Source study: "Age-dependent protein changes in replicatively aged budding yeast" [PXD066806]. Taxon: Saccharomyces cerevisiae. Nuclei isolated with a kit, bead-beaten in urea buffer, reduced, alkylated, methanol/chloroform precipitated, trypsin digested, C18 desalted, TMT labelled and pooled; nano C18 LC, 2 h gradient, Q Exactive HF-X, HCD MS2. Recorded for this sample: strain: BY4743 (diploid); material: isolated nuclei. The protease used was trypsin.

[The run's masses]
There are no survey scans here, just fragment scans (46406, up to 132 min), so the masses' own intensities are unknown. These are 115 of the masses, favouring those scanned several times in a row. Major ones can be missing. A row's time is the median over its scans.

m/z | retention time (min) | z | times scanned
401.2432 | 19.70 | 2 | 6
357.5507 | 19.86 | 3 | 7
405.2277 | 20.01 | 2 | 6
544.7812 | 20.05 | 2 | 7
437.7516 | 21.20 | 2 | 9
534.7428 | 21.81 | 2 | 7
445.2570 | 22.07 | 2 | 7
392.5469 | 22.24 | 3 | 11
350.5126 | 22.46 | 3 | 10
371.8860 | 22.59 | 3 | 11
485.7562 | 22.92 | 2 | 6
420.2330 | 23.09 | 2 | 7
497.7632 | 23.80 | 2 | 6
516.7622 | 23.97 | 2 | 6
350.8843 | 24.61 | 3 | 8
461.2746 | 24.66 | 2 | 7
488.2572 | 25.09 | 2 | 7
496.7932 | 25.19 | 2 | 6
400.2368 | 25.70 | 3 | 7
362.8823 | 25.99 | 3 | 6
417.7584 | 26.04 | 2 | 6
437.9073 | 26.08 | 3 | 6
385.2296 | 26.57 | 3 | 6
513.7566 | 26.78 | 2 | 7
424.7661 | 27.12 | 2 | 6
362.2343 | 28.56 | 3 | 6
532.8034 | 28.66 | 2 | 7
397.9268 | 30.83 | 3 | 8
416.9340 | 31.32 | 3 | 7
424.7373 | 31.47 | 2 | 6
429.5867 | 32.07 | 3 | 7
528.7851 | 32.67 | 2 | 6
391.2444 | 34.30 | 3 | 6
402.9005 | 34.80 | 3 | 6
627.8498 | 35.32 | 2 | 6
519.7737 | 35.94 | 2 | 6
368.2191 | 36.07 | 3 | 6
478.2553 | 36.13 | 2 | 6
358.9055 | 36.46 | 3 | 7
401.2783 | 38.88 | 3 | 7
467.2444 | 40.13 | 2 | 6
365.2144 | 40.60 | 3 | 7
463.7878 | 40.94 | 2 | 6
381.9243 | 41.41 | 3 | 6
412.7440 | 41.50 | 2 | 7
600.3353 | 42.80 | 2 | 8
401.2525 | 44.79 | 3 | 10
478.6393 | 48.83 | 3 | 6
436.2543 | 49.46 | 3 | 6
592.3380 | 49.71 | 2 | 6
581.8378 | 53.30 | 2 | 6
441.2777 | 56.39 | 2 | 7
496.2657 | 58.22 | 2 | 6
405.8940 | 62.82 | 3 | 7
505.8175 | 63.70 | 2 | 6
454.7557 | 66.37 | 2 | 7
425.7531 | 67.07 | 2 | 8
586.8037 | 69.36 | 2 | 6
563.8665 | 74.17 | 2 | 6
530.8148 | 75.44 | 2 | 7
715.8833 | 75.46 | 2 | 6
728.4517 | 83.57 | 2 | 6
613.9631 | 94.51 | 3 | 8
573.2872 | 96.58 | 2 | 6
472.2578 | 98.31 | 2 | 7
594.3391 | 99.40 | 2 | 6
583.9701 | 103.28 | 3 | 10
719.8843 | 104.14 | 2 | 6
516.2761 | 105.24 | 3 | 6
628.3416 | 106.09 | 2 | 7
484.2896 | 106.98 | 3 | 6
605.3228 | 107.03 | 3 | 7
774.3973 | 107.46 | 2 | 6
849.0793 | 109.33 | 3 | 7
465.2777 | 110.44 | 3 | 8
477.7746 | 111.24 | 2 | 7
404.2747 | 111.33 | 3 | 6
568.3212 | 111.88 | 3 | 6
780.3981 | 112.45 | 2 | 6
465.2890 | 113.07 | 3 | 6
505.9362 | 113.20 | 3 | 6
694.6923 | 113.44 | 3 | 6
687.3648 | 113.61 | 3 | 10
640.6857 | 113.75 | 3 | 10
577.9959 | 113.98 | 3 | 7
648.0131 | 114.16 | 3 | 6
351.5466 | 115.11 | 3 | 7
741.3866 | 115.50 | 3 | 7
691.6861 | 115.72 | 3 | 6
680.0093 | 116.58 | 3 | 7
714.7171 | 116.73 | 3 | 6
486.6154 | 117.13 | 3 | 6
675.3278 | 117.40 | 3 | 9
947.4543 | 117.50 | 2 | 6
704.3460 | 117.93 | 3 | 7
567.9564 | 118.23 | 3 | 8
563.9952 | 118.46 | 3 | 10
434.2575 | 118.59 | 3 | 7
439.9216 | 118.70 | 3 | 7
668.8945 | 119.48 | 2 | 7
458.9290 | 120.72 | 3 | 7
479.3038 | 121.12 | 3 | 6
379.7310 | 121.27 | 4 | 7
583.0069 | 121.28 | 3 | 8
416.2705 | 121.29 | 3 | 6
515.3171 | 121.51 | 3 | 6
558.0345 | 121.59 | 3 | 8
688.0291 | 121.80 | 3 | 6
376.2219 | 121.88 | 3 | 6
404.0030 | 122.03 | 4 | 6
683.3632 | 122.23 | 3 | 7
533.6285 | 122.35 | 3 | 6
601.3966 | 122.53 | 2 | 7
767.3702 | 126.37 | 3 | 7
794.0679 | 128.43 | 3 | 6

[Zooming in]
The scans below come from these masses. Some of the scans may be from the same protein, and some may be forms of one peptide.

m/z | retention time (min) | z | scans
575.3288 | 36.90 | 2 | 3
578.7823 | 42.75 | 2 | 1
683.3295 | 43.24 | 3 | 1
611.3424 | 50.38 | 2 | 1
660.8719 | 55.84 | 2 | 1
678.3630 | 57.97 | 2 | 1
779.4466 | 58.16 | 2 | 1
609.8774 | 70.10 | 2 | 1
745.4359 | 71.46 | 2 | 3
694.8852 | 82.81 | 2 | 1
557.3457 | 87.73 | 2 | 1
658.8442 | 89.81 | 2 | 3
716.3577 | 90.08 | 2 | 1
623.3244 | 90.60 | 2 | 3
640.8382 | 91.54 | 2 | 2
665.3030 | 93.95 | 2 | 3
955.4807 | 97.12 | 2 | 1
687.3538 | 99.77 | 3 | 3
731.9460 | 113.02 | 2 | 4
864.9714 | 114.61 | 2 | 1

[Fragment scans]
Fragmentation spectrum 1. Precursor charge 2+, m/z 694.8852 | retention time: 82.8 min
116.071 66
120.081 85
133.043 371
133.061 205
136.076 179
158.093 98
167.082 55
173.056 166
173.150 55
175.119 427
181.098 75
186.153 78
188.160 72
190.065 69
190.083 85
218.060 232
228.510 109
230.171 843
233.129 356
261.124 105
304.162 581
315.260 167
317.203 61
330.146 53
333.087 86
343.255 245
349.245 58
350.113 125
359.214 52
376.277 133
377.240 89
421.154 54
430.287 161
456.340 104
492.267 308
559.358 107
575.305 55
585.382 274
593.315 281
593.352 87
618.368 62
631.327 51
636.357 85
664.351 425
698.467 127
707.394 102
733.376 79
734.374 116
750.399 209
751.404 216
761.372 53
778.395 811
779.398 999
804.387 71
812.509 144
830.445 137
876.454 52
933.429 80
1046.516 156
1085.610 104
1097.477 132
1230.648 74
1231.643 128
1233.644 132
Top candidate: (tmt)-ILELNASDER [firm, 99%]
Source protein: Replication factor C subunit 2 (RFC2, P40348)
Identified fragments:
116.071 66 none
120.081 85 none
133.043 371 none
133.061 205 none
136.076 179 none
158.093 98 y_1-NH3
167.082 55 none
173.056 166 none
173.150 55 none
175.119 427 y_1
181.098 75 none
186.153 78 none
188.160 72 none
190.065 69 none
190.083 85 none
218.060 232 none
228.510 109 none
230.171 843 cleaved tag
233.129 356 none
261.124 105 none
304.162 581 y_2
315.260 167 a_1
317.203 61 none
330.146 53 none
333.087 86 none
343.255 245 b_1
349.245 58 none
350.113 125 none
359.214 52 none
376.277 133 none
377.240 89 none
421.154 54 none
430.287 161 none
456.340 104 b_2
492.267 308 none
559.358 107 none
575.305 55 none
585.382 274 b_3
593.315 281 none
593.352 87 none
618.368 62 none
631.327 51 none
636.357 85 none
664.351 425 none
698.467 127 b_4
707.394 102 none
733.376 79 none
734.374 116 none
750.399 209 none
751.404 216 none
761.372 53 none
778.395 811 none
779.398 999 none
804.387 71 y_7
812.509 144 b_5
830.445 137 none
876.454 52 none
933.429 80 y_8
1046.516 156 y_9
1085.610 104 b_8
1097.477 132 none
1230.648 74 none
1231.643 128 none
1233.644 132 none

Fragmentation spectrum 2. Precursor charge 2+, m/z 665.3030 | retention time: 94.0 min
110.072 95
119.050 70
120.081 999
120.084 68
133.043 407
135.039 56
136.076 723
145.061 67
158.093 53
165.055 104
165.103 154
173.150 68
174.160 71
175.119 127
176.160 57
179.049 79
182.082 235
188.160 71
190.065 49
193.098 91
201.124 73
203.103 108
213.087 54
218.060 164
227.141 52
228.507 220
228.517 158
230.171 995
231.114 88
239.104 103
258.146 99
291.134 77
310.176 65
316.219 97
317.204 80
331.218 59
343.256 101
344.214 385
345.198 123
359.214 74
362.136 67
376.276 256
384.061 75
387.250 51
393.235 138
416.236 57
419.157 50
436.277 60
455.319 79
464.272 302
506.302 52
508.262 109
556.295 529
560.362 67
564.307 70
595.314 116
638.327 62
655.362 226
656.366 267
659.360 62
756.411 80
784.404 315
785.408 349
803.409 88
Top candidate: (tmt)-NPDVEFC(cam)GY [firm, 99%]
Source protein: DNA-directed RNA polymerases I and III subunit RPAC2 (RPC19, P28000)
Identified fragments:
110.072 95 none
119.050 70 none
120.081 999 imm F
120.084 68 none
133.043 407 imm C(cam)
135.039 56 none
136.076 723 imm Y
145.061 67 none
158.093 53 none
165.055 104 none
165.103 154 none
173.150 68 none
174.160 71 none
175.119 127 none
176.160 57 none
179.049 79 none
182.082 235 y_1
188.160 71 none
190.065 49 none
193.098 91 none
201.124 73 none
203.103 108 none
213.087 54 none
218.060 164 none
227.141 52 none
228.507 220 none
228.517 158 none
230.171 995 cleaved tag
231.114 88 none
239.104 103 y_2
258.146 99 none
291.134 77 none
310.176 65 none
316.219 97 a_1
317.204 80 none
331.218 59 none
343.256 101 none
344.214 385 b_1
345.198 123 none
359.214 74 none
362.136 67 none
376.276 256 none
384.061 75 none
387.250 51 none
393.235 138 none
416.236 57 none
419.157 50 none
436.277 60 none
455.319 79 none
464.272 302 none
506.302 52 none
508.262 109 none
556.295 529 b_3
560.362 67 none
564.307 70 none
595.314 116 none
638.327 62 none
655.362 226 b_4
656.366 267 none
659.360 62 none
756.411 80 a_5
784.404 315 b_5
785.408 349 none
803.409 88 none

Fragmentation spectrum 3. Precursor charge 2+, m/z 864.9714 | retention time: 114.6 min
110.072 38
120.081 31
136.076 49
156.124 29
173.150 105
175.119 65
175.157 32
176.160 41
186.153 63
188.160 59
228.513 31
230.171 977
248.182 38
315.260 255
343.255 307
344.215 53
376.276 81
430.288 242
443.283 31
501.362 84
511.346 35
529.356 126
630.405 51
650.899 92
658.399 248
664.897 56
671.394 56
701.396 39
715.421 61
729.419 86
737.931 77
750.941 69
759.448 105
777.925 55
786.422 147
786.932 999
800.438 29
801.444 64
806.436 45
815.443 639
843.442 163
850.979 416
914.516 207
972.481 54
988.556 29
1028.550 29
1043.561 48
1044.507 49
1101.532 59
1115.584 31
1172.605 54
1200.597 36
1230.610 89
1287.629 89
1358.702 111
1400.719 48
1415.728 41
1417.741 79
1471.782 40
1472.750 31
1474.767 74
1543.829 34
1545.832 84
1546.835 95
Top candidate: (tmt)-NVVELEDVQEAVR [good, 90%]
Source protein: DNA replication licensing factor MCM4 (MCM4, P30665)
Identified fragments:
110.072 38 none
120.081 31 none
136.076 49 none
156.124 29 none
173.150 105 none
175.119 65 y_1
175.157 32 none
176.160 41 none
186.153 63 none
188.160 59 none
228.513 31 none
230.171 977 cleaved tag
248.182 38 none
315.260 255 none
343.255 307 none
344.215 53 b_1
376.276 81 none
430.288 242 none
443.283 31 b_2
501.362 84 none
511.346 35 none
529.356 126 none
630.405 51 none
650.899 92 none
658.399 248 none
664.897 56 none
671.394 56 b_4
701.396 39 y_6
715.421 61 none
729.419 86 none
737.931 77 none
750.941 69 none
759.448 105 none
777.925 55 none
786.422 147 none
786.932 999 none
800.438 29 none
801.444 64 none
806.436 45 none
815.443 639 none
843.442 163 none
850.979 416 none
914.516 207 none
972.481 54 none
988.556 29 none
1028.550 29 b_7
1043.561 48 none
1044.507 49 none
1101.532 59 none
1115.584 31 none
1172.605 54 none
1200.597 36 none
1230.610 89 none
1287.629 89 none
1358.702 111 none
1400.719 48 none
1415.728 41 none
1417.741 79 none
1471.782 40 none
1472.750 31 none
1474.767 74 none
1543.829 34 none
1545.832 84 none
1546.835 95 none

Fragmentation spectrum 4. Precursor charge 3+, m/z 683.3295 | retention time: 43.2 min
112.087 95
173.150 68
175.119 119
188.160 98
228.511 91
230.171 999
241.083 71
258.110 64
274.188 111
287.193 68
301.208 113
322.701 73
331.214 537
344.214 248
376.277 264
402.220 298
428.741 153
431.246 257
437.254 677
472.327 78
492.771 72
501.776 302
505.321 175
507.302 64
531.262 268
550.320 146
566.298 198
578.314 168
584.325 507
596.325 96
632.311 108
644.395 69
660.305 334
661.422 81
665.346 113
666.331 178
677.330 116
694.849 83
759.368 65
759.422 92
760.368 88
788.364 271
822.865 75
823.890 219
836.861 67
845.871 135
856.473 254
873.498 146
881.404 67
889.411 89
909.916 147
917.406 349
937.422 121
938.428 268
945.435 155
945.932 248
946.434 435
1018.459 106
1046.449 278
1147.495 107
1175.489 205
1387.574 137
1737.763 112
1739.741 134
Top candidate: (tmt)-GDEEQEEEPDREK(tmt) [firm, 99%]
Source protein: DNA-directed RNA polymerases I and III subunit RPAC2 (RPC19, P28000)
Identified fragments:
112.087 95 imm R-NH3
173.150 68 none
175.119 119 none
188.160 98 none
228.511 91 none
230.171 999 cleaved tag
241.083 71 none
258.110 64 int EQ
274.188 111 none
287.193 68 b_1
301.208 113 none
322.701 73 y_3-NH3²⁺
331.214 537 y_3²⁺
344.214 248 none
376.277 264 y_1
402.220 298 b_2
428.741 153 y_5-NH3²⁺
431.246 257 none
437.254 677 y_5²⁺
472.327 78 none
492.771 72 y_6-H2O²⁺
501.776 302 y_6²⁺
505.321 175 y_2
507.302 64 none
531.262 268 b_3
550.320 146 none
566.298 198 y_7²⁺
578.314 168 none
584.325 507 none
596.325 96 none
632.311 108 a_4
644.395 69 y_3-NH3
660.305 334 b_4
661.422 81 y_3
665.346 113 none
666.331 178 none
677.330 116 precursor-H2O³⁺
694.849 83 y_9²⁺
759.368 65 y_10²⁺
759.422 92 y_4-NH3
760.368 88 a_5
788.364 271 b_5
822.865 75 none
823.890 219 y_11²⁺
836.861 67 b_12²⁺
845.871 135 none
856.473 254 y_5-NH3
873.498 146 y_5
881.404 67 y_12²⁺
889.411 89 a_6
909.916 147 none
917.406 349 b_6
937.422 121 none
938.428 268 none
945.435 155 none
945.932 248 none
946.434 435 none
1018.459 106 a_7
1046.449 278 b_7
1147.495 107 a_8
1175.489 205 b_8
1387.574 137 b_10
1737.763 112 none
1739.741 134 none

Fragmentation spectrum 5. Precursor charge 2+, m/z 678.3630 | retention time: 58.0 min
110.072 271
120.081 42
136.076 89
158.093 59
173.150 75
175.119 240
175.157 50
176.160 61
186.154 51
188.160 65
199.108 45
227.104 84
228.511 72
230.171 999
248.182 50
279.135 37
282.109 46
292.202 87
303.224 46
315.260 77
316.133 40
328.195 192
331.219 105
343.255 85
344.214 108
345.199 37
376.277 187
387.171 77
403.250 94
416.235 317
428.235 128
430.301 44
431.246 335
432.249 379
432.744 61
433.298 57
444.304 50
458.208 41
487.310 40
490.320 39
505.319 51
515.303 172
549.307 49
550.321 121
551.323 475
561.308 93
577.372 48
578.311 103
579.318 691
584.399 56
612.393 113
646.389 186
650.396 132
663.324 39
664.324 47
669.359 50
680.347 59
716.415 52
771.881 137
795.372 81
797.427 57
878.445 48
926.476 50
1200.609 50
Top candidate: (tmt)-TFSDDANK(tmt) [good, 85%]
Source protein: Protein EFR3 (EFR3, Q03653)
Identified fragments:
110.072 271 none
120.081 42 imm F
136.076 89 none
158.093 59 none
173.150 75 none
175.119 240 none
175.157 50 none
176.160 61 none
186.154 51 none
188.160 65 none
199.108 45 none
227.104 84 none
228.511 72 none
230.171 999 cleaved tag
248.182 50 none
279.135 37 none
282.109 46 none
292.202 87 none
303.224 46 a_1
315.260 77 none
316.133 40 none
328.195 192 none
331.219 105 b_1
343.255 85 none
344.214 108 none
345.199 37 none
376.277 187 y_1
387.171 77 none
403.250 94 none
416.235 317 none
428.235 128 none
430.301 44 none
431.246 335 none
432.249 379 none
432.744 61 none
433.298 57 none
444.304 50 none
458.208 41 none
487.310 40 none
490.320 39 y_2
505.319 51 none
515.303 172 none
549.307 49 none
550.321 121 none
551.323 475 none
561.308 93 none
577.372 48 none
578.311 103 none
579.318 691 none
584.399 56 none
612.393 113 none
646.389 186 none
650.396 132 none
663.324 39 none
664.324 47 none
669.359 50 precursor-H2O²⁺
680.347 59 b_4
716.415 52 none
771.881 137 none
795.372 81 b_5
797.427 57 none
878.445 48 y_6
926.476 50 none
1200.609 50 none

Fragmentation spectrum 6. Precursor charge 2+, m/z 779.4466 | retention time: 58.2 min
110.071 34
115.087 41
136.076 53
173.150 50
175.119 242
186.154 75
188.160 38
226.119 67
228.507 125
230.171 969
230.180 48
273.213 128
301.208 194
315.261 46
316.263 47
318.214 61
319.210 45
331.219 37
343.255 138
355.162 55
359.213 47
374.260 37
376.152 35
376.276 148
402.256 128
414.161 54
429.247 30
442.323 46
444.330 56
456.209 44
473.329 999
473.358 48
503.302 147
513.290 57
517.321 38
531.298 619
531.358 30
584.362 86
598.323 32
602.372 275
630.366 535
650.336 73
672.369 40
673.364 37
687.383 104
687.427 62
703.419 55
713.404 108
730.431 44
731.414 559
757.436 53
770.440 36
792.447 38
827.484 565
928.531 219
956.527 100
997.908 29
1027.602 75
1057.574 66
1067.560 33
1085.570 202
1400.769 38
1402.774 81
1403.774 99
Top candidate: (tmt)-ATEVTPQEPK(tmt) [firm, 99%]
Source protein: DNA-directed RNA polymerases I and III subunit RPAC2 (RPC19, P28000)
Identified fragments:
110.071 34 none
115.087 41 none
136.076 53 none
173.150 50 none
175.119 242 none
186.154 75 none
188.160 38 none
226.119 67 int PQ
228.507 125 none
230.171 969 cleaved tag
230.180 48 none
273.213 128 a_1
301.208 194 b_1
315.261 46 none
316.263 47 none
318.214 61 none
319.210 45 none
331.219 37 none
343.255 138 none
355.162 55 int PQE
359.213 47 none
374.260 37 a_2
376.152 35 none
376.276 148 y_1
402.256 128 b_2
414.161 54 none
429.247 30 none
442.323 46 none
444.330 56 none
456.209 44 int TPQE
473.329 999 y_2
473.358 48 none
503.302 147 a_3
513.290 57 b_3-H2O
517.321 38 none
531.298 619 b_3
531.358 30 none
584.362 86 y_3-H2O
598.323 32 none
602.372 275 y_3
630.366 535 b_4
650.336 73 none
672.369 40 none
673.364 37 none
687.383 104 none
687.427 62 none
703.419 55 a_5
713.404 108 b_5-H2O
730.431 44 y_4
731.414 559 b_5
757.436 53 none
770.440 36 precursor-H2O²⁺
792.447 38 none
827.484 565 y_5
928.531 219 y_6
956.527 100 b_7
997.908 29 none
1027.602 75 y_7
1057.574 66 a_8
1067.560 33 b_8-H2O
1085.570 202 b_8
1400.769 38 none
1402.774 81 none
1403.774 99 none

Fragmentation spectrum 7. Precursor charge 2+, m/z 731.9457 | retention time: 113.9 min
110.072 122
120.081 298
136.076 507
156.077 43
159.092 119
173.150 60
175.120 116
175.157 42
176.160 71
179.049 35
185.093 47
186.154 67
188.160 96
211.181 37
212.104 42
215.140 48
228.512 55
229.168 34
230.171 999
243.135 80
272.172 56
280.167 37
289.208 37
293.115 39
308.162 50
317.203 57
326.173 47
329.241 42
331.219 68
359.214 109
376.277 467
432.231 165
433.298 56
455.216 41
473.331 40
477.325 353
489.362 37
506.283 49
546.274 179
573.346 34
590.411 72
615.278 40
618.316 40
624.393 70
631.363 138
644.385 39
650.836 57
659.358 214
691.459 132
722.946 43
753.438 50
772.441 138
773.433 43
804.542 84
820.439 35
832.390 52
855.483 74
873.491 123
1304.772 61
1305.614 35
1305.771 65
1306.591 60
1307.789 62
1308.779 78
Top candidate: (tmt)-SDNLLTITK(tmt) [firm, 99%]
Source protein: Large ribosomal subunit protein P1B (RPP1B, P10622)
Identified fragments:
110.072 122 none
120.081 298 none
136.076 507 none
156.077 43 none
159.092 119 none
173.150 60 none
175.120 116 none
175.157 42 none
176.160 71 none
179.049 35 none
185.093 47 none
186.154 67 none
188.160 96 none
211.181 37 none
212.104 42 none
215.140 48 none
228.512 55 none
229.168 34 none
230.171 999 cleaved tag
243.135 80 none
272.172 56 none
280.167 37 none
289.208 37 a_1
293.115 39 none
308.162 50 none
317.203 57 b_1
326.173 47 none
329.241 42 none
331.219 68 none
359.214 109 none
376.277 467 y_1
432.231 165 b_2
433.298 56 none
455.216 41 none
473.331 40 none
477.325 353 y_2
489.362 37 none
506.283 49 none
546.274 179 b_3
573.346 34 none
590.411 72 y_3
615.278 40 none
618.316 40 none
624.393 70 none
631.363 138 a_4
644.385 39 none
650.836 57 none
659.358 214 b_4
691.459 132 y_4
722.946 43 precursor-H2O²⁺
753.438 50 none
772.441 138 b_5
773.433 43 none
804.542 84 y_5
820.439 35 none
832.390 52 none
855.483 74 b_6-H2O
873.491 123 b_6
1304.772 61 none
1305.614 35 none
1305.771 65 none
1306.591 60 none
1307.789 62 none
1308.779 78 none

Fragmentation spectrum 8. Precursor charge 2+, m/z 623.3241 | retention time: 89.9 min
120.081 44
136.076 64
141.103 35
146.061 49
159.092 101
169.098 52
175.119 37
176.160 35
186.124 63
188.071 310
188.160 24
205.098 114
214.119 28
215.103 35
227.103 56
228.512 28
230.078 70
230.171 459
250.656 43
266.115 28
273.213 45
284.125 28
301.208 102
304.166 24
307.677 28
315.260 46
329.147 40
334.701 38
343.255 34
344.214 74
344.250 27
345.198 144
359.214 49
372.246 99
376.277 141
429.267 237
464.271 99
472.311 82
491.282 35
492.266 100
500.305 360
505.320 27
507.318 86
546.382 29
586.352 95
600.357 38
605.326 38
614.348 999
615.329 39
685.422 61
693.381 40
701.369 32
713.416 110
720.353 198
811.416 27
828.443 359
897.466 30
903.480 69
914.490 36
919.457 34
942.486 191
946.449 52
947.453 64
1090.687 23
Top candidate: (tmt)-AAGANVDNVW [firm, 99%]
Source protein: Large ribosomal subunit protein P1B (RPP1B, P10622)
Identified fragments:
120.081 44 none
136.076 64 none
141.103 35 none
146.061 49 none
159.092 101 imm W
169.098 52 none
175.119 37 none
176.160 35 none
186.124 63 int NV-CO
188.071 310 none
188.160 24 none
205.098 114 y_1
214.119 28 int NV
215.103 35 int VD
227.103 56 none
228.512 28 none
230.078 70 int DN
230.171 459 cleaved tag
250.656 43 none
266.115 28 none
273.213 45 a_1
284.125 28 none
301.208 102 b_1
304.166 24 y_2
307.677 28 none
315.260 46 none
329.147 40 int NVD
334.701 38 none
343.255 34 none
344.214 74 none
344.250 27 a_2
345.198 144 none
359.214 49 none
372.246 99 b_2
376.277 141 none
429.267 237 b_3
464.271 99 none
472.311 82 a_4
491.282 35 none
492.266 100 none
500.305 360 b_4
505.320 27 none
507.318 86 none
546.382 29 none
586.352 95 a_5
600.357 38 none
605.326 38 none
614.348 999 b_5
615.329 39 none
685.422 61 a_6
693.381 40 none
701.369 32 none
713.416 110 b_6
720.353 198 none
811.416 27 b_7-NH3
828.443 359 b_7
897.466 30 none
903.480 69 none
914.490 36 a_8
919.457 34 none
942.486 191 b_8
946.449 52 none
947.453 64 none
1090.687 23 none

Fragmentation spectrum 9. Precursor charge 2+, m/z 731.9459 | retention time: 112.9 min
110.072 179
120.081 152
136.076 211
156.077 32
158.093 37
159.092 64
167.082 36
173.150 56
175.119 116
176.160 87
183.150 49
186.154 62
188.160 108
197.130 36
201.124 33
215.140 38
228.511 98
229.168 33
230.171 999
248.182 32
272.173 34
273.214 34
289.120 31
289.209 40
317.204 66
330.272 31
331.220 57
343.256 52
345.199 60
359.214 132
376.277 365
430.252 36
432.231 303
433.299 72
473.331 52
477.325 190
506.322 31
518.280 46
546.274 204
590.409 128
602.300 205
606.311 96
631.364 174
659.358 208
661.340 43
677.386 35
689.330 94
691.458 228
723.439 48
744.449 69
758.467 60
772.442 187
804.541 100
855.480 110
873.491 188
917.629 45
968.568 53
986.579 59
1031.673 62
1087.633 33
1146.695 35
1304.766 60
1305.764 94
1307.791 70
The same precursor as scan 7. Shared peaks include that scan's b_4, b_5, b_6, y_1, y_2, y_3, y_4 and y_5.
Top candidate: (tmt)-SDNLLTITK(tmt) [firm, 99%]
Source protein: Large ribosomal subunit protein P1B (RPP1B, P10622)
Identified fragments:
110.072 179 none
120.081 152 none
136.076 211 none
156.077 32 none
158.093 37 none
159.092 64 none
167.082 36 none
173.150 56 none
175.119 116 none
176.160 87 none
183.150 49 none
186.154 62 none
188.160 108 none
197.130 36 none
201.124 33 none
215.140 38 none
228.511 98 none
229.168 33 none
230.171 999 cleaved tag
248.182 32 none
272.173 34 none
273.214 34 none
289.120 31 none
289.209 40 a_1
317.204 66 b_1
330.272 31 none
331.220 57 none
343.256 52 none
345.199 60 none
359.214 132 none
376.277 365 y_1
430.252 36 none
432.231 303 b_2
433.299 72 none
473.331 52 none
477.325 190 y_2
506.322 31 none
518.280 46 a_3
546.274 204 b_3
590.409 128 y_3
602.300 205 none
606.311 96 none
631.364 174 a_4
659.358 208 b_4
661.340 43 none
677.386 35 none
689.330 94 none
691.458 228 y_4
723.439 48 precursor-NH3²⁺
744.449 69 a_5
758.467 60 none
772.442 187 b_5
804.541 100 y_5
855.480 110 b_6-H2O
873.491 188 b_6
917.629 45 y_6
968.568 53 b_7-H2O
986.579 59 b_7
1031.673 62 y_7
1087.633 33 b_8
1146.695 35 y_8
1304.766 60 none
1305.764 94 none
1307.791 70 none

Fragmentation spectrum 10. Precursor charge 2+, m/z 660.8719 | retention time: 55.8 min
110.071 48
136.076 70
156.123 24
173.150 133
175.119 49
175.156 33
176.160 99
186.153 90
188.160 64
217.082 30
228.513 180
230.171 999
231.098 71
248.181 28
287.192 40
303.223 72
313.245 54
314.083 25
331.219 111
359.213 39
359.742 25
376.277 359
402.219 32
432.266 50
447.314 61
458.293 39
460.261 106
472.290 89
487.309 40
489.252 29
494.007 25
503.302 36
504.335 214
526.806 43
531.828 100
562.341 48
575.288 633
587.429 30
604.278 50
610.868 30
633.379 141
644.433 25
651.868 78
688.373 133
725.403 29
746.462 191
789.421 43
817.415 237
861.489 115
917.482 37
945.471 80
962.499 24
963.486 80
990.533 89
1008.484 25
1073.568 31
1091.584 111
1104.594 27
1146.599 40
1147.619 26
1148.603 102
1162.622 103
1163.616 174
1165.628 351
Top candidate: (tmt)-TEDIEQK(tmt) [firm, 99%]
Source protein: DNA-directed RNA polymerases I and III subunit RPAC2 (RPC19, P28000)
Identified fragments:
110.071 48 none
136.076 70 none
156.123 24 none
173.150 133 none
175.119 49 none
175.156 33 none
176.160 99 none
186.153 90 none
188.160 64 none
217.082 30 none
228.513 180 none
230.171 999 cleaved tag
231.098 71 none
248.181 28 none
287.192 40 none
303.223 72 a_1
313.245 54 none
314.083 25 none
331.219 111 b_1
359.213 39 none
359.742 25 none
376.277 359 y_1
402.219 32 none
432.266 50 a_2
447.314 61 none
458.293 39 none
460.261 106 b_2
472.290 89 none
487.309 40 y_2-NH3
489.252 29 none
494.007 25 none
503.302 36 none
504.335 214 y_2
526.806 43 none
531.828 100 none
562.341 48 none
575.288 633 b_3
587.429 30 none
604.278 50 none
610.868 30 none
633.379 141 y_3
644.433 25 none
651.868 78 precursor-H2O²⁺
688.373 133 b_4
725.403 29 none
746.462 191 y_4
789.421 43 a_5
817.415 237 b_5
861.489 115 y_5
917.482 37 a_6
945.471 80 b_6
962.499 24 none
963.486 80 none
990.533 89 y_6
1008.484 25 none
1073.568 31 none
1091.584 111 none
1104.594 27 none
1146.599 40 none
1147.619 26 none
1148.603 102 none
1162.622 103 none
1163.616 174 none
1165.628 351 none

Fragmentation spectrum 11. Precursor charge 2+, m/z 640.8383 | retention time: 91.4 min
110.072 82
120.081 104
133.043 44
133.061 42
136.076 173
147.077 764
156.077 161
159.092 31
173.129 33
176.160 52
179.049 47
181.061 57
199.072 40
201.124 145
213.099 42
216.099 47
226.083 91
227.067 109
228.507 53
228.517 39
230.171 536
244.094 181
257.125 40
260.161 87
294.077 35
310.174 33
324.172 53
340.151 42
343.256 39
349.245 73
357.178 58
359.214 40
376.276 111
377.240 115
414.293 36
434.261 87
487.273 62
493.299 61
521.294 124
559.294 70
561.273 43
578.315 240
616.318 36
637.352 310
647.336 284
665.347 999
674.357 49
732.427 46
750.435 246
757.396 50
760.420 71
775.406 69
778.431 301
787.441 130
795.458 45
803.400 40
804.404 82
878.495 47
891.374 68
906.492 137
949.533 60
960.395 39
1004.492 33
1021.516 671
Top candidate: (tmt)-FGSGSIQDIQ [firm, 99%]
Source protein: Activator of SKN7 protein 10 (ASK10, P48361) (or a close relative)
Identified fragments:
110.072 82 none
120.081 104 imm F
133.043 44 none
133.061 42 none
136.076 173 none
147.077 764 y_1
156.077 161 none
159.092 31 none
173.129 33 int SI-CO
176.160 52 none
179.049 47 none
181.061 57 none
199.072 40 none
201.124 145 int SI
213.099 42 none
216.099 47 int QD-CO
226.083 91 none
227.067 109 none
228.507 53 none
228.517 39 none
230.171 536 cleaved tag
244.094 181 int QD
257.125 40 none
260.161 87 y_2
294.077 35 none
310.174 33 none
324.172 53 none
340.151 42 none
343.256 39 none
349.245 73 a_1
357.178 58 y_3-H2O
359.214 40 none
376.276 111 none
377.240 115 b_1
414.293 36 none
434.261 87 b_2
487.273 62 none
493.299 61 a_3
521.294 124 b_3
559.294 70 none
561.273 43 none
578.315 240 b_4
616.318 36 none
637.352 310 a_5
647.336 284 b_5-H2O
665.347 999 b_5
674.357 49 none
732.427 46 none
750.435 246 a_6
757.396 50 none
760.420 71 b_6-H2O
775.406 69 none
778.431 301 b_6
787.441 130 none
795.458 45 none
803.400 40 none
804.404 82 none
878.495 47 a_7
891.374 68 none
906.492 137 b_7
949.533 60 none
960.395 39 none
1004.492 33 b_8-NH3
1021.516 671 b_8

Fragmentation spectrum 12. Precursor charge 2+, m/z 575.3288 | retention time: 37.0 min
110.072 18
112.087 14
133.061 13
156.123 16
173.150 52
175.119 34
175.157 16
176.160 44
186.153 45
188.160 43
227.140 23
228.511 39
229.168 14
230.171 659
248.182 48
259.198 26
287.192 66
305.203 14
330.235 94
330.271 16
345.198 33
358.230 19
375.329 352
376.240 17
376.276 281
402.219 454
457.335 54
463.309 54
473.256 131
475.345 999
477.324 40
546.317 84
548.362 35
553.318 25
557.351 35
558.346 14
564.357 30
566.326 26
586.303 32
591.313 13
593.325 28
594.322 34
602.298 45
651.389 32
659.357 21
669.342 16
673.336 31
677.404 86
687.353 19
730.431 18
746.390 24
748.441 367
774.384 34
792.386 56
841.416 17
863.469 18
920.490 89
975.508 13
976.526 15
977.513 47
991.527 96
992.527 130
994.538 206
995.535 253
Top candidate: (tmt)-GDPSTSK(tmt) [firm, 99%]
Source protein: DNA replication licensing factor MCM4 (MCM4, P30665) (or a close relative)
Identified fragments:
110.072 18 none
112.087 14 none
133.061 13 none
156.123 16 none
173.150 52 none
175.119 34 none
175.157 16 none
176.160 44 none
186.153 45 none
188.160 43 none
227.140 23 none
228.511 39 none
229.168 14 none
230.171 659 cleaved tag
248.182 48 none
259.198 26 a_1
287.192 66 b_1
305.203 14 none
330.235 94 none
330.271 16 none
345.198 33 none
358.230 19 none
375.329 352 none
376.240 17 none
376.276 281 y_1
402.219 454 b_2
457.335 54 none
463.309 54 y_2
473.256 131 none
475.345 999 none
477.324 40 none
546.317 84 none
548.362 35 none
553.318 25 none
557.351 35 none
558.346 14 none
564.357 30 y_3
566.326 26 precursor-H2O²⁺
586.303 32 b_4
591.313 13 none
593.325 28 none
594.322 34 none
602.298 45 none
651.389 32 y_4
659.357 21 a_5
669.342 16 b_5-H2O
673.336 31 none
677.404 86 none
687.353 19 b_5
730.431 18 y_5-H2O
746.390 24 a_6
748.441 367 y_5
774.384 34 b_6
792.386 56 none
841.416 17 none
863.469 18 y_6
920.490 89 none
975.508 13 none
976.526 15 none
977.513 47 none
991.527 96 none
992.527 130 none
994.538 206 none
995.535 253 none

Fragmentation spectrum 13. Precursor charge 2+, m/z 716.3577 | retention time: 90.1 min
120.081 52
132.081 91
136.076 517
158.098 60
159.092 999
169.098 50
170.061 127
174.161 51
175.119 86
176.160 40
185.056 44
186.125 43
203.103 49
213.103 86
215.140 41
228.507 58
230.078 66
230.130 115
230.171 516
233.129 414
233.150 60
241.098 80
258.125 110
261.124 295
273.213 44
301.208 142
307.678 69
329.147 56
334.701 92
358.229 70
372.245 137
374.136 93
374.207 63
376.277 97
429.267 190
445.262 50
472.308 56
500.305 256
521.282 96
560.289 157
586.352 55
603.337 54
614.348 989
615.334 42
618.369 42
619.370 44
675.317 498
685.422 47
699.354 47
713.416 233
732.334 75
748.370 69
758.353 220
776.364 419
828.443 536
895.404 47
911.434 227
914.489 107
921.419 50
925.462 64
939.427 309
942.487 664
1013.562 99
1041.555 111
Compared with scan 8, this peptide measures about 186.07 Da heavier. The peaks in common include scan 8's b_1, b_2, b_3, b_4, b_5, b_6, b_7 and b_8.
Top candidate: (tmt)-AAGANVDNVWAD [firm, 99%]
Source protein: Large ribosomal subunit protein P1B (RPP1B, P10622)
Identified fragments:
120.081 52 none
132.081 91 none
136.076 517 none
158.098 60 none
159.092 999 imm W
169.098 50 none
170.061 127 none
174.161 51 none
175.119 86 none
176.160 40 none
185.056 44 none
186.125 43 none
203.103 49 none
213.103 86 none
215.140 41 none
228.507 58 none
230.078 66 int DN
230.130 115 int WA-CO
230.171 516 cleaved tag
233.129 414 none
233.150 60 none
241.098 80 none
258.125 110 int WA
261.124 295 none
273.213 44 a_1
301.208 142 b_1
307.678 69 none
329.147 56 int NVD
334.701 92 none
358.229 70 none
372.245 137 b_2
374.136 93 none
374.207 63 none
376.277 97 none
429.267 190 b_3
445.262 50 none
472.308 56 a_4
500.305 256 b_4
521.282 96 none
560.289 157 none
586.352 55 a_5
603.337 54 none
614.348 989 b_5
615.334 42 none
618.369 42 none
619.370 44 none
675.317 498 none
685.422 47 a_6
699.354 47 none
713.416 233 b_6
732.334 75 none
748.370 69 none
758.353 220 none
776.364 419 none
828.443 536 b_7
895.404 47 none
911.434 227 none
914.489 107 a_8
921.419 50 none
925.462 64 b_8-NH3
939.427 309 none
942.487 664 b_8
1013.562 99 a_9
1041.555 111 b_9

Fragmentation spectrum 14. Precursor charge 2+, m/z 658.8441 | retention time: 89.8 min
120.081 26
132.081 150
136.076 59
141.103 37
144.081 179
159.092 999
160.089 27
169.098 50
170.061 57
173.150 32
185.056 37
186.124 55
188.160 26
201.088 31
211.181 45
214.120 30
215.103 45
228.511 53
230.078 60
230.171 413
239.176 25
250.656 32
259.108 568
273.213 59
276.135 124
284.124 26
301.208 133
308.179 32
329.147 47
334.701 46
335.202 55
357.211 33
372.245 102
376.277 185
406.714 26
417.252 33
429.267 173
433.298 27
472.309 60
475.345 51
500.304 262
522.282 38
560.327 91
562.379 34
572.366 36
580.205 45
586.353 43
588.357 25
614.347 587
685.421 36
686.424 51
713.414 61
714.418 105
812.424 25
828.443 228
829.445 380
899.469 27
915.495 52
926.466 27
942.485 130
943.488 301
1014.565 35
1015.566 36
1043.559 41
Compared with scan 8, the neutral mass is about 71.04 Da heavier. Shared peaks include scan 8's b_1, b_2, b_3, b_4, b_5, b_6, b_7 and b_8. Shifted by that mass: scan 8's y_1 to 276.135 (y_2 here).
Top candidate: (tmt)-AAGANVDNVWA [firm, 99%]
Source protein: Large ribosomal subunit protein P1B (RPP1B, P10622)
Identified fragments:
120.081 26 none
132.081 150 none
136.076 59 none
141.103 37 none
144.081 179 none
159.092 999 imm W
160.089 27 none
169.098 50 none
170.061 57 none
173.150 32 none
185.056 37 none
186.124 55 int NV-CO
188.160 26 none
201.088 31 none
211.181 45 none
214.120 30 int NV
215.103 45 int VD
228.511 53 none
230.078 60 int DN
230.171 413 cleaved tag
239.176 25 none
250.656 32 none
259.108 568 none
273.213 59 a_1
276.135 124 y_2
284.124 26 none
301.208 133 b_1
308.179 32 none
329.147 47 int NVD
334.701 46 none
335.202 55 none
357.211 33 none
372.245 102 b_2
376.277 185 none
406.714 26 none
417.252 33 none
429.267 173 b_3
433.298 27 none
472.309 60 a_4
475.345 51 none
500.304 262 b_4
522.282 38 none
560.327 91 none
562.379 34 none
572.366 36 none
580.205 45 none
586.353 43 a_5
588.357 25 none
614.347 587 b_5
685.421 36 a_6
686.424 51 none
713.414 61 b_6
714.418 105 none
812.424 25 none
828.443 228 b_7
829.445 380 none
899.469 27 none
915.495 52 none
926.466 27 none
942.485 130 b_8
943.488 301 none
1014.565 35 none
1015.566 36 none
1043.559 41 none

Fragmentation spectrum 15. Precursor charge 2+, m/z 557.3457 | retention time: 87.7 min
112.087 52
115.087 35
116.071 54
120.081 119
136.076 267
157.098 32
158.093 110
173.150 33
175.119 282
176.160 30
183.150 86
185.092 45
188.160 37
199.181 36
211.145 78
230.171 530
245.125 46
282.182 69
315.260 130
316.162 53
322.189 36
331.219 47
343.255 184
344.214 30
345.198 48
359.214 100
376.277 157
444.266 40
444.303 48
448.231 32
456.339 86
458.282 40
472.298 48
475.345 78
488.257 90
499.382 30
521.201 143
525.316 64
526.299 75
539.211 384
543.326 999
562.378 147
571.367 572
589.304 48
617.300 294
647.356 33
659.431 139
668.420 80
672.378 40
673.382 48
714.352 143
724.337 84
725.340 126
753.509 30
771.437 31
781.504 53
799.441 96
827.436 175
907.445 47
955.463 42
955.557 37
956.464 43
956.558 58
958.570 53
Top candidate: (tmt)-IIDPLASR [firm, 99%]
Source protein: Replication factor C subunit 2 (RFC2, P40348)
Identified fragments:
112.087 52 imm R-NH3
115.087 35 none
116.071 54 none
120.081 119 none
136.076 267 none
157.098 32 none
158.093 110 y_1-NH3
173.150 33 none
175.119 282 y_1
176.160 30 none
183.150 86 none
185.092 45 none
188.160 37 none
199.181 36 none
211.145 78 none
230.171 530 cleaved tag
245.125 46 y_2-NH3
282.182 69 int PLA
315.260 130 a_1
316.162 53 y_3-NH3
322.189 36 none
331.219 47 none
343.255 184 b_1
344.214 30 none
345.198 48 none
359.214 100 none
376.277 157 none
444.266 40 none
444.303 48 none
448.231 32 none
456.339 86 b_2
458.282 40 none
472.298 48 none
475.345 78 none
488.257 90 none
499.382 30 none
521.201 143 none
525.316 64 y_5-H2O
526.299 75 y_5-NH3
539.211 384 none
543.326 999 y_5
562.378 147 none
571.367 572 b_3
589.304 48 none
617.300 294 none
647.356 33 none
659.431 139 none
668.420 80 b_4
672.378 40 none
673.382 48 none
714.352 143 none
724.337 84 none
725.340 126 none
753.509 30 a_5
771.437 31 y_7
781.504 53 b_5
799.441 96 none
827.436 175 none
907.445 47 none
955.463 42 none
955.557 37 none
956.464 43 none
956.558 58 none
958.570 53 none

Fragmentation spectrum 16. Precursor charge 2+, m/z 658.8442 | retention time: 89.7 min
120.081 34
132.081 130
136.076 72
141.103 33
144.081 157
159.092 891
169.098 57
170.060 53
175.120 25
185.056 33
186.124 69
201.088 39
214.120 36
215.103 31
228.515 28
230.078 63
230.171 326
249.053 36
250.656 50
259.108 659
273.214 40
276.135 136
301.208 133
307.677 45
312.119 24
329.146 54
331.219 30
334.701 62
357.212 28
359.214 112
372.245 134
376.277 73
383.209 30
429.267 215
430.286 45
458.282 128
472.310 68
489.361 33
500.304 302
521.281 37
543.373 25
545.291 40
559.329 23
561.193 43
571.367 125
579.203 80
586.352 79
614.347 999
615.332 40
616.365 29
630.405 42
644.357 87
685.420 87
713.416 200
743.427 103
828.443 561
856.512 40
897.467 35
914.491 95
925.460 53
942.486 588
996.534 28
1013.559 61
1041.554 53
Same precursor as scan 14 and at about the same time. Recurring here: that scan's b_2, b_3, b_4, b_5, b_6, b_7, b_8 and y_2.
Top candidate: (tmt)-AAGANVDNVWA [firm, 99%]
Source protein: Large ribosomal subunit protein P1B (RPP1B, P10622)
Identified fragments:
120.081 34 none
132.081 130 none
136.076 72 none
141.103 33 none
144.081 157 none
159.092 891 imm W
169.098 57 none
170.060 53 none
175.120 25 none
185.056 33 none
186.124 69 int NV-CO
201.088 39 none
214.120 36 int NV
215.103 31 int VD
228.515 28 none
230.078 63 int DN
230.171 326 cleaved tag
249.053 36 none
250.656 50 none
259.108 659 none
273.214 40 a_1
276.135 136 y_2
301.208 133 b_1
307.677 45 none
312.119 24 none
329.146 54 int NVD
331.219 30 none
334.701 62 none
357.212 28 none
359.214 112 none
372.245 134 b_2
376.277 73 none
383.209 30 none
429.267 215 b_3
430.286 45 none
458.282 128 none
472.310 68 a_4
489.361 33 none
500.304 302 b_4
521.281 37 none
543.373 25 none
545.291 40 none
559.329 23 none
561.193 43 none
571.367 125 none
579.203 80 none
586.352 79 a_5
614.347 999 b_5
615.332 40 none
616.365 29 none
630.405 42 none
644.357 87 none
685.420 87 a_6
713.416 200 b_6
743.427 103 none
828.443 561 b_7
856.512 40 none
897.467 35 none
914.491 95 a_8
925.460 53 b_8-NH3
942.486 588 b_8
996.534 28 none
1013.559 61 a_9
1041.554 53 b_9

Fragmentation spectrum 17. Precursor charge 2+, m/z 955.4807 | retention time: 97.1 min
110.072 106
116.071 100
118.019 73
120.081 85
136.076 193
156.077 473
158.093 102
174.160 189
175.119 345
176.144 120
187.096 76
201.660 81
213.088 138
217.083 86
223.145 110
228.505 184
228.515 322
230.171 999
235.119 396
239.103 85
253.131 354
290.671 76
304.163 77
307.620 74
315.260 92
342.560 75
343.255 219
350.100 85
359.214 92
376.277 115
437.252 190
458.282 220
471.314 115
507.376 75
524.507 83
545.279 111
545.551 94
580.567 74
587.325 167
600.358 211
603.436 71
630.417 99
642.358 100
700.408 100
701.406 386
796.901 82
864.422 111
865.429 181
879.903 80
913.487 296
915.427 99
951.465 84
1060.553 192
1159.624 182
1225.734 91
Top candidate: (tmt)-LQETPDFVPDGQTPH [firm, 99%]
Source protein: DNA replication licensing factor MCM4 (MCM4, P30665)
Identified fragments:
110.072 106 imm H
116.071 100 none
118.019 73 none
120.081 85 imm F
136.076 193 none
156.077 473 y_1
158.093 102 none
174.160 189 none
175.119 345 none
176.144 120 none
187.096 76 none
201.660 81 none
213.088 138 none
217.083 86 none
223.145 110 none
228.505 184 none
228.515 322 none
230.171 999 cleaved tag
235.119 396 y_2-H2O
239.103 85 none
253.131 354 y_2
290.671 76 none
304.163 77 none
307.620 74 none
315.260 92 a_1
342.560 75 none
343.255 219 b_1
350.100 85 none
359.214 92 none
376.277 115 none
437.252 190 none
458.282 220 none
471.314 115 b_2
507.376 75 none
524.507 83 none
545.279 111 none
545.551 94 none
580.567 74 none
587.325 167 none
600.358 211 b_3
603.436 71 none
630.417 99 none
642.358 100 none
700.408 100 none
701.406 386 b_4
796.901 82 none
864.422 111 none
865.429 181 none
879.903 80 none
913.487 296 b_6
915.427 99 none
951.465 84 none
1060.553 192 b_7
1159.624 182 b_8
1225.734 91 none

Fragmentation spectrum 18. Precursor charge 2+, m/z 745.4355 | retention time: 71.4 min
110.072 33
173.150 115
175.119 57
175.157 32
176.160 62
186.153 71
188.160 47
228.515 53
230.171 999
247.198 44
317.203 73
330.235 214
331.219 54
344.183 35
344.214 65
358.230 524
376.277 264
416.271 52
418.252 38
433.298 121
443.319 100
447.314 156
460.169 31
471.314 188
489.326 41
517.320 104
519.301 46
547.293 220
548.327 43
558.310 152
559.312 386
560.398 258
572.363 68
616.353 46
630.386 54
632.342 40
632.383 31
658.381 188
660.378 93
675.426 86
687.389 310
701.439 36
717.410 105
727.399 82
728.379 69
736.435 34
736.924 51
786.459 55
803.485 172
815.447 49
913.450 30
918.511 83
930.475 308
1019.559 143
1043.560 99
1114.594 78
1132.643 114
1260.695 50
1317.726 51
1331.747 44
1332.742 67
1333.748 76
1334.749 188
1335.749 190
Top candidate: (tmt)-QITDQDLAK(tmt) [firm, 99%]
Source protein: DNA replication licensing factor MCM4 (MCM4, P30665)
Identified fragments:
110.072 33 none
173.150 115 none
175.119 57 none
175.157 32 none
176.160 62 none
186.153 71 none
188.160 47 none
228.515 53 none
230.171 999 cleaved tag
247.198 44 none
317.203 73 none
330.235 214 a_1
331.219 54 none
344.183 35 none
344.214 65 none
358.230 524 b_1
376.277 264 y_1
416.271 52 none
418.252 38 none
433.298 121 none
443.319 100 a_2
447.314 156 y_2
460.169 31 int TDQD
471.314 188 b_2
489.326 41 none
517.320 104 none
519.301 46 none
547.293 220 none
548.327 43 none
558.310 152 y_8-NH3²⁺
559.312 386 none
560.398 258 y_3
572.363 68 b_3
616.353 46 none
630.386 54 none
632.342 40 none
632.383 31 none
658.381 188 none
660.378 93 none
675.426 86 y_4
687.389 310 b_4
701.439 36 none
717.410 105 none
727.399 82 none
728.379 69 none
736.435 34 precursor-H2O²⁺
736.924 51 precursor-NH3²⁺
786.459 55 y_5-NH3
803.485 172 y_5
815.447 49 b_5
913.450 30 b_6-NH3
918.511 83 y_6
930.475 308 b_6
1019.559 143 y_7
1043.560 99 b_7
1114.594 78 b_8
1132.643 114 y_8
1260.695 50 none
1317.726 51 none
1331.747 44 none
1332.742 67 none
1333.748 76 none
1334.749 188 none
1335.749 190 none

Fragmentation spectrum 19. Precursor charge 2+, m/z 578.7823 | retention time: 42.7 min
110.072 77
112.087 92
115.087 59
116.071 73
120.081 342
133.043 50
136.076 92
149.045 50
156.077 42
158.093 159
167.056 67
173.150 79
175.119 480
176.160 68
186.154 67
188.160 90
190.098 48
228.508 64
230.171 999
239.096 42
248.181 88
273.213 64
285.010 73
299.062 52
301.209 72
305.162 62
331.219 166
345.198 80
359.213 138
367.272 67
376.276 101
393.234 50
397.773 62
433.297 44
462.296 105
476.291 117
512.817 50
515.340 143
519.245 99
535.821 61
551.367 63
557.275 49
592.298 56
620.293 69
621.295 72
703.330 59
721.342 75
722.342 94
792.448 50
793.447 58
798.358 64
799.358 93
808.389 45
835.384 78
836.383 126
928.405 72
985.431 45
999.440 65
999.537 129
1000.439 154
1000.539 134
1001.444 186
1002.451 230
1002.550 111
Top candidate: (tmt)-EC(cam)TTNFR [firm, 98%]
Source protein: DNA replication licensing factor MCM4 (MCM4, P30665)
Identified fragments:
110.072 77 none
112.087 92 imm R-NH3
115.087 59 none
116.071 73 none
120.081 342 imm F
133.043 50 imm C(cam)
136.076 92 none
149.045 50 none
156.077 42 none
158.093 159 y_1-NH3
167.056 67 none
173.150 79 none
175.119 480 y_1
176.160 68 none
186.154 67 none
188.160 90 none
190.098 48 none
228.508 64 none
230.171 999 cleaved tag
239.096 42 none
248.181 88 none
273.213 64 none
285.010 73 none
299.062 52 none
301.209 72 none
305.162 62 y_2-NH3
331.219 166 a_1
345.198 80 none
359.213 138 b_1
367.272 67 none
376.276 101 none
393.234 50 none
397.773 62 none
433.297 44 none
462.296 105 none
476.291 117 none
512.817 50 none
515.340 143 none
519.245 99 b_2
535.821 61 none
551.367 63 none
557.275 49 none
592.298 56 a_3
620.293 69 b_3
621.295 72 y_5-NH3
703.330 59 b_4-H2O
721.342 75 b_4
722.342 94 none
792.448 50 none
793.447 58 none
798.358 64 y_6
799.358 93 none
808.389 45 none
835.384 78 b_5
836.383 126 none
928.405 72 none
985.431 45 none
999.440 65 none
999.537 129 none
1000.439 154 none
1000.539 134 none
1001.444 186 none
1002.451 230 none
1002.550 111 none

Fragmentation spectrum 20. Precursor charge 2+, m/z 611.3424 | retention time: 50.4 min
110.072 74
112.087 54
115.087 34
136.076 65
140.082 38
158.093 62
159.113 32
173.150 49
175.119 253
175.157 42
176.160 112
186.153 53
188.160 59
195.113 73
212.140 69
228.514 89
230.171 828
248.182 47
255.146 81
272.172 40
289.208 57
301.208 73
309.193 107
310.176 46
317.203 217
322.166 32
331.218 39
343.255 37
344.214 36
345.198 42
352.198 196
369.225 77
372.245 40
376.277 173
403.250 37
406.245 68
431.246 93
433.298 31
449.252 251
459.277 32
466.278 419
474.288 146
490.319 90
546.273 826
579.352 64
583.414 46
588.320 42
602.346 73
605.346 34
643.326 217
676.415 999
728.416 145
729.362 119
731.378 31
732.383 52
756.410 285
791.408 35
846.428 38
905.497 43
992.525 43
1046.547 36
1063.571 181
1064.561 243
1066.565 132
Top candidate: (tmt)-SNDPIPPPR [firm, 99%]
Source protein: Activator of SKN7 protein 10 (ASK10, P48361)
Identified fragments:
110.072 74 none
112.087 54 imm R-NH3
115.087 34 none
136.076 65 none
140.082 38 none
158.093 62 y_1-NH3
159.113 32 none
173.150 49 none
175.119 253 y_1
175.157 42 none
176.160 112 none
186.153 53 none
188.160 59 none
195.113 73 int PP
212.140 69 none
228.514 89 none
230.171 828 cleaved tag
248.182 47 none
255.146 81 y_2-NH3
272.172 40 y_2
289.208 57 a_1
301.208 73 none
309.193 107 none
310.176 46 none
317.203 217 b_1
322.166 32 none
331.218 39 none
343.255 37 none
344.214 36 none
345.198 42 none
352.198 196 y_3-NH3
369.225 77 y_3
372.245 40 none
376.277 173 none
403.250 37 a_2
406.245 68 none
431.246 93 b_2
433.298 31 none
449.252 251 y_4-NH3
459.277 32 none
466.278 419 y_4
474.288 146 none
490.319 90 none
546.273 826 b_3
579.352 64 none
583.414 46 none
588.320 42 none
602.346 73 none
605.346 34 none
643.326 217 b_4
676.415 999 y_6
728.416 145 a_5
729.362 119 none
731.378 31 none
732.383 52 none
756.410 285 b_5
791.408 35 none
846.428 38 none
905.497 43 none
992.525 43 none
1046.547 36 none
1063.571 181 none
1064.561 243 none
1066.565 132 none

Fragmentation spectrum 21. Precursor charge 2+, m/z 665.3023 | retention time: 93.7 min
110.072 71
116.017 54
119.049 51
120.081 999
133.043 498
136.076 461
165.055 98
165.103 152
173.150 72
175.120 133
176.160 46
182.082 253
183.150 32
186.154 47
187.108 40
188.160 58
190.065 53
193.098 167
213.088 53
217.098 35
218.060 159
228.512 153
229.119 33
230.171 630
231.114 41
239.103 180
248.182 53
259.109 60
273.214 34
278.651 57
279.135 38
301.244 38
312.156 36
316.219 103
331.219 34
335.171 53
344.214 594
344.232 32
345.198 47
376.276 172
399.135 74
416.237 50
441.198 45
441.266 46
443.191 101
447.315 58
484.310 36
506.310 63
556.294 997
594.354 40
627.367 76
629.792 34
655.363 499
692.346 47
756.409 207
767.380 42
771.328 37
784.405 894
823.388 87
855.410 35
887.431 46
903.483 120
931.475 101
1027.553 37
The same precursor as scan 2 and at about the same time. Shared peaks include scan 2's b_1, b_3, b_4, b_5, y_1 and y_2.
Top candidate: (tmt)-NPDVEFC(cam)GY [firm, 99%]
Source protein: DNA-directed RNA polymerases I and III subunit RPAC2 (RPC19, P28000)
Identified fragments:
110.072 71 none
116.017 54 none
119.049 51 none
120.081 999 imm F
133.043 498 imm C(cam)
136.076 461 imm Y
165.055 98 none
165.103 152 none
173.150 72 none
175.120 133 none
176.160 46 none
182.082 253 y_1
183.150 32 none
186.154 47 none
187.108 40 none
188.160 58 none
190.065 53 int C(cam)G-CO
193.098 167 none
213.088 53 int PD
217.098 35 none
218.060 159 int C(cam)G
228.512 153 none
229.119 33 int VE
230.171 630 cleaved tag
231.114 41 none
239.103 180 y_2
248.182 53 none
259.109 60 none
273.214 34 none
278.651 57 none
279.135 38 none
301.244 38 none
312.156 36 int PDV
316.219 103 a_1
331.219 34 none
335.171 53 none
344.214 594 b_1
344.232 32 none
345.198 47 none
376.276 172 none
399.135 74 y_3
416.237 50 none
441.198 45 int PDVE
441.266 46 b_2
443.191 101 none
447.315 58 none
484.310 36 none
506.310 63 none
556.294 997 b_3
594.354 40 none
627.367 76 a_4
629.792 34 none
655.363 499 b_4
692.346 47 none
756.409 207 a_5
767.380 42 b_5-NH3
771.328 37 none
784.405 894 b_5
823.388 87 none
855.410 35 none
887.431 46 none
903.483 120 a_6
931.475 101 b_6
1027.553 37 none

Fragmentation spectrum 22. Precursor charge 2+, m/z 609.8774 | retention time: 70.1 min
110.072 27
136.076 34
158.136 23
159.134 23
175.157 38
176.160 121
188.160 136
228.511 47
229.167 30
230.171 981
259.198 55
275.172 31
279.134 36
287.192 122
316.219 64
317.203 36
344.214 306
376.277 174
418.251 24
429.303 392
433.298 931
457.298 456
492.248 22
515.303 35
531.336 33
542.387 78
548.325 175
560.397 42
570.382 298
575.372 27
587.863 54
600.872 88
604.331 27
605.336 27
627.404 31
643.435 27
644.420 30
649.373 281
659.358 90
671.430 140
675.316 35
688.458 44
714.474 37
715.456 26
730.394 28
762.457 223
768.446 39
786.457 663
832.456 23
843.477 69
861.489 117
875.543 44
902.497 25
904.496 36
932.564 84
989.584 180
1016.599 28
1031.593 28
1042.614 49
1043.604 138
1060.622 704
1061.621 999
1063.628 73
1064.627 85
Top candidate: (tmt)-GGILTDGK(tmt) [firm, 99%]
Source protein: Cell wall mannoprotein HSP150 (HSP150, P32478) (or a close relative)
Identified fragments:
110.072 27 none
136.076 34 none
158.136 23 none
159.134 23 none
175.157 38 none
176.160 121 none
188.160 136 none
228.511 47 none
229.167 30 none
230.171 981 cleaved tag
259.198 55 a_1
275.172 31 none
279.134 36 none
287.192 122 b_1
316.219 64 a_2
317.203 36 none
344.214 306 b_2
376.277 174 y_1
418.251 24 none
429.303 392 a_3
433.298 931 y_2
457.298 456 b_3
492.248 22 none
515.303 35 none
531.336 33 none
542.387 78 a_4
548.325 175 y_3
560.397 42 none
570.382 298 b_4
575.372 27 none
587.863 54 none
600.872 88 precursor-H2O²⁺
604.331 27 none
605.336 27 none
627.404 31 none
643.435 27 a_5
644.420 30 none
649.373 281 y_4
659.358 90 none
671.430 140 b_5
675.316 35 none
688.458 44 none
714.474 37 none
715.456 26 none
730.394 28 none
762.457 223 y_5
768.446 39 b_6-H2O
786.457 663 b_6
832.456 23 none
843.477 69 b_7
861.489 117 none
875.543 44 y_6
902.497 25 none
904.496 36 none
932.564 84 y_7
989.584 180 none
1016.599 28 none
1031.593 28 none
1042.614 49 none
1043.604 138 none
1060.622 704 none
1061.621 999 none
1063.628 73 none
1064.627 85 none

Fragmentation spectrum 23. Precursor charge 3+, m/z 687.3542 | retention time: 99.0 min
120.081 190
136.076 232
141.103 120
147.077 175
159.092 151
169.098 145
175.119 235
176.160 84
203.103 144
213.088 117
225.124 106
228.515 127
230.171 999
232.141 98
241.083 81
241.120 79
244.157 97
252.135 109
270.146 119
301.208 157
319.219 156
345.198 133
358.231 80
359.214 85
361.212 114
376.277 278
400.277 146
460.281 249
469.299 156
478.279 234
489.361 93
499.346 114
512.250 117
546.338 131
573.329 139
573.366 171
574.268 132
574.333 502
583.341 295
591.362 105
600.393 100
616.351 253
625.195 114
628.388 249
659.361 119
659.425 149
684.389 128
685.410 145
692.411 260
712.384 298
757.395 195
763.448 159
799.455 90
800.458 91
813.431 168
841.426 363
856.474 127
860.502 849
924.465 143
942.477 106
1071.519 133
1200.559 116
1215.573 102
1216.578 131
Top candidate: no peptide assigned

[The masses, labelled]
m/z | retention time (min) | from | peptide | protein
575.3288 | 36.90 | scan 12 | (tmt)-GDPSTSK(tmt) | MCM4 (or a close relative)
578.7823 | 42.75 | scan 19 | (tmt)-EC(cam)TTNFR | MCM4
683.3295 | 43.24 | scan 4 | (tmt)-GDEEQEEEPDREK(tmt) | RPC19
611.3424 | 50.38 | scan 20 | (tmt)-SNDPIPPPR | ASK10
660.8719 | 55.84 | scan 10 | (tmt)-TEDIEQK(tmt) | RPC19
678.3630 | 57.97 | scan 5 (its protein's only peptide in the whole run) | (tmt)-TFSDDANK(tmt) | EFR3 (rests on one peptide)
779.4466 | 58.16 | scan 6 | (tmt)-ATEVTPQEPK(tmt) | RPC19
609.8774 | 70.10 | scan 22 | (tmt)-GGILTDGK(tmt) | HSP150 (or a close relative)
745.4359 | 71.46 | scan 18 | (tmt)-QITDQDLAK(tmt) | MCM4
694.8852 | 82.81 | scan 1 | (tmt)-ILELNASDER | RFC2
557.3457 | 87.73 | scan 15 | (tmt)-IIDPLASR | RFC2
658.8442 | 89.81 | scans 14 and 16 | (tmt)-AAGANVDNVWA | RPP1B
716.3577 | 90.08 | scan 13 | (tmt)-AAGANVDNVWAD | RPP1B
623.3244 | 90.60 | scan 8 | (tmt)-AAGANVDNVW | RPP1B
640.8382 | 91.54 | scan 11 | (tmt)-FGSGSIQDIQ | ASK10 (or a close relative)
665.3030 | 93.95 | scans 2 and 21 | (tmt)-NPDVEFC(cam)GY | RPC19
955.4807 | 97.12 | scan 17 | (tmt)-LQETPDFVPDGQTPH | MCM4
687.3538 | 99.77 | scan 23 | not assigned | -
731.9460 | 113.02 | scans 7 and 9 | (tmt)-SDNLLTITK(tmt) | RPP1B
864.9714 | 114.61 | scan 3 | (tmt)-NVVELEDVQEAVR | MCM4

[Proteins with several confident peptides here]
- Scans 1 and 15: 2 peptides of Replication factor C subunit 2 (RFC2, P40348). These scans cover residues 92-101 and 176-183 of its 353 residues.
- Scans 2, 4, 6, 10 and 21: 4 peptides of DNA-directed RNA polymerases I and III subunit RPAC2 (RPC19, P28000). These scans cover residues 2-8, 11-20, 34-46 and 83-91 of its 142 residues.
- Scans 3, 12, 17, 18 and 19: 5 peptides of DNA replication licensing factor MCM4 (MCM4, P30665). These scans cover residues 189-195, 399-413, 500-508, 568-574 and 815-827 of its 933 residues. 1 of the peptides could also come from a close relative.
- Scans 7, 8, 9, 13, 14 and 16: 4 peptides of Large ribosomal subunit protein P1B (RPP1B, P10622). These scans cover residues 22-42 of its 106 residues.
- Scans 11 and 20: 2 peptides of Activator of SKN7 protein 10 (ASK10, P48361). These scans cover residues 249-258 and 457-465 of its 1146 residues. 1 of the peptides could also come from a close relative.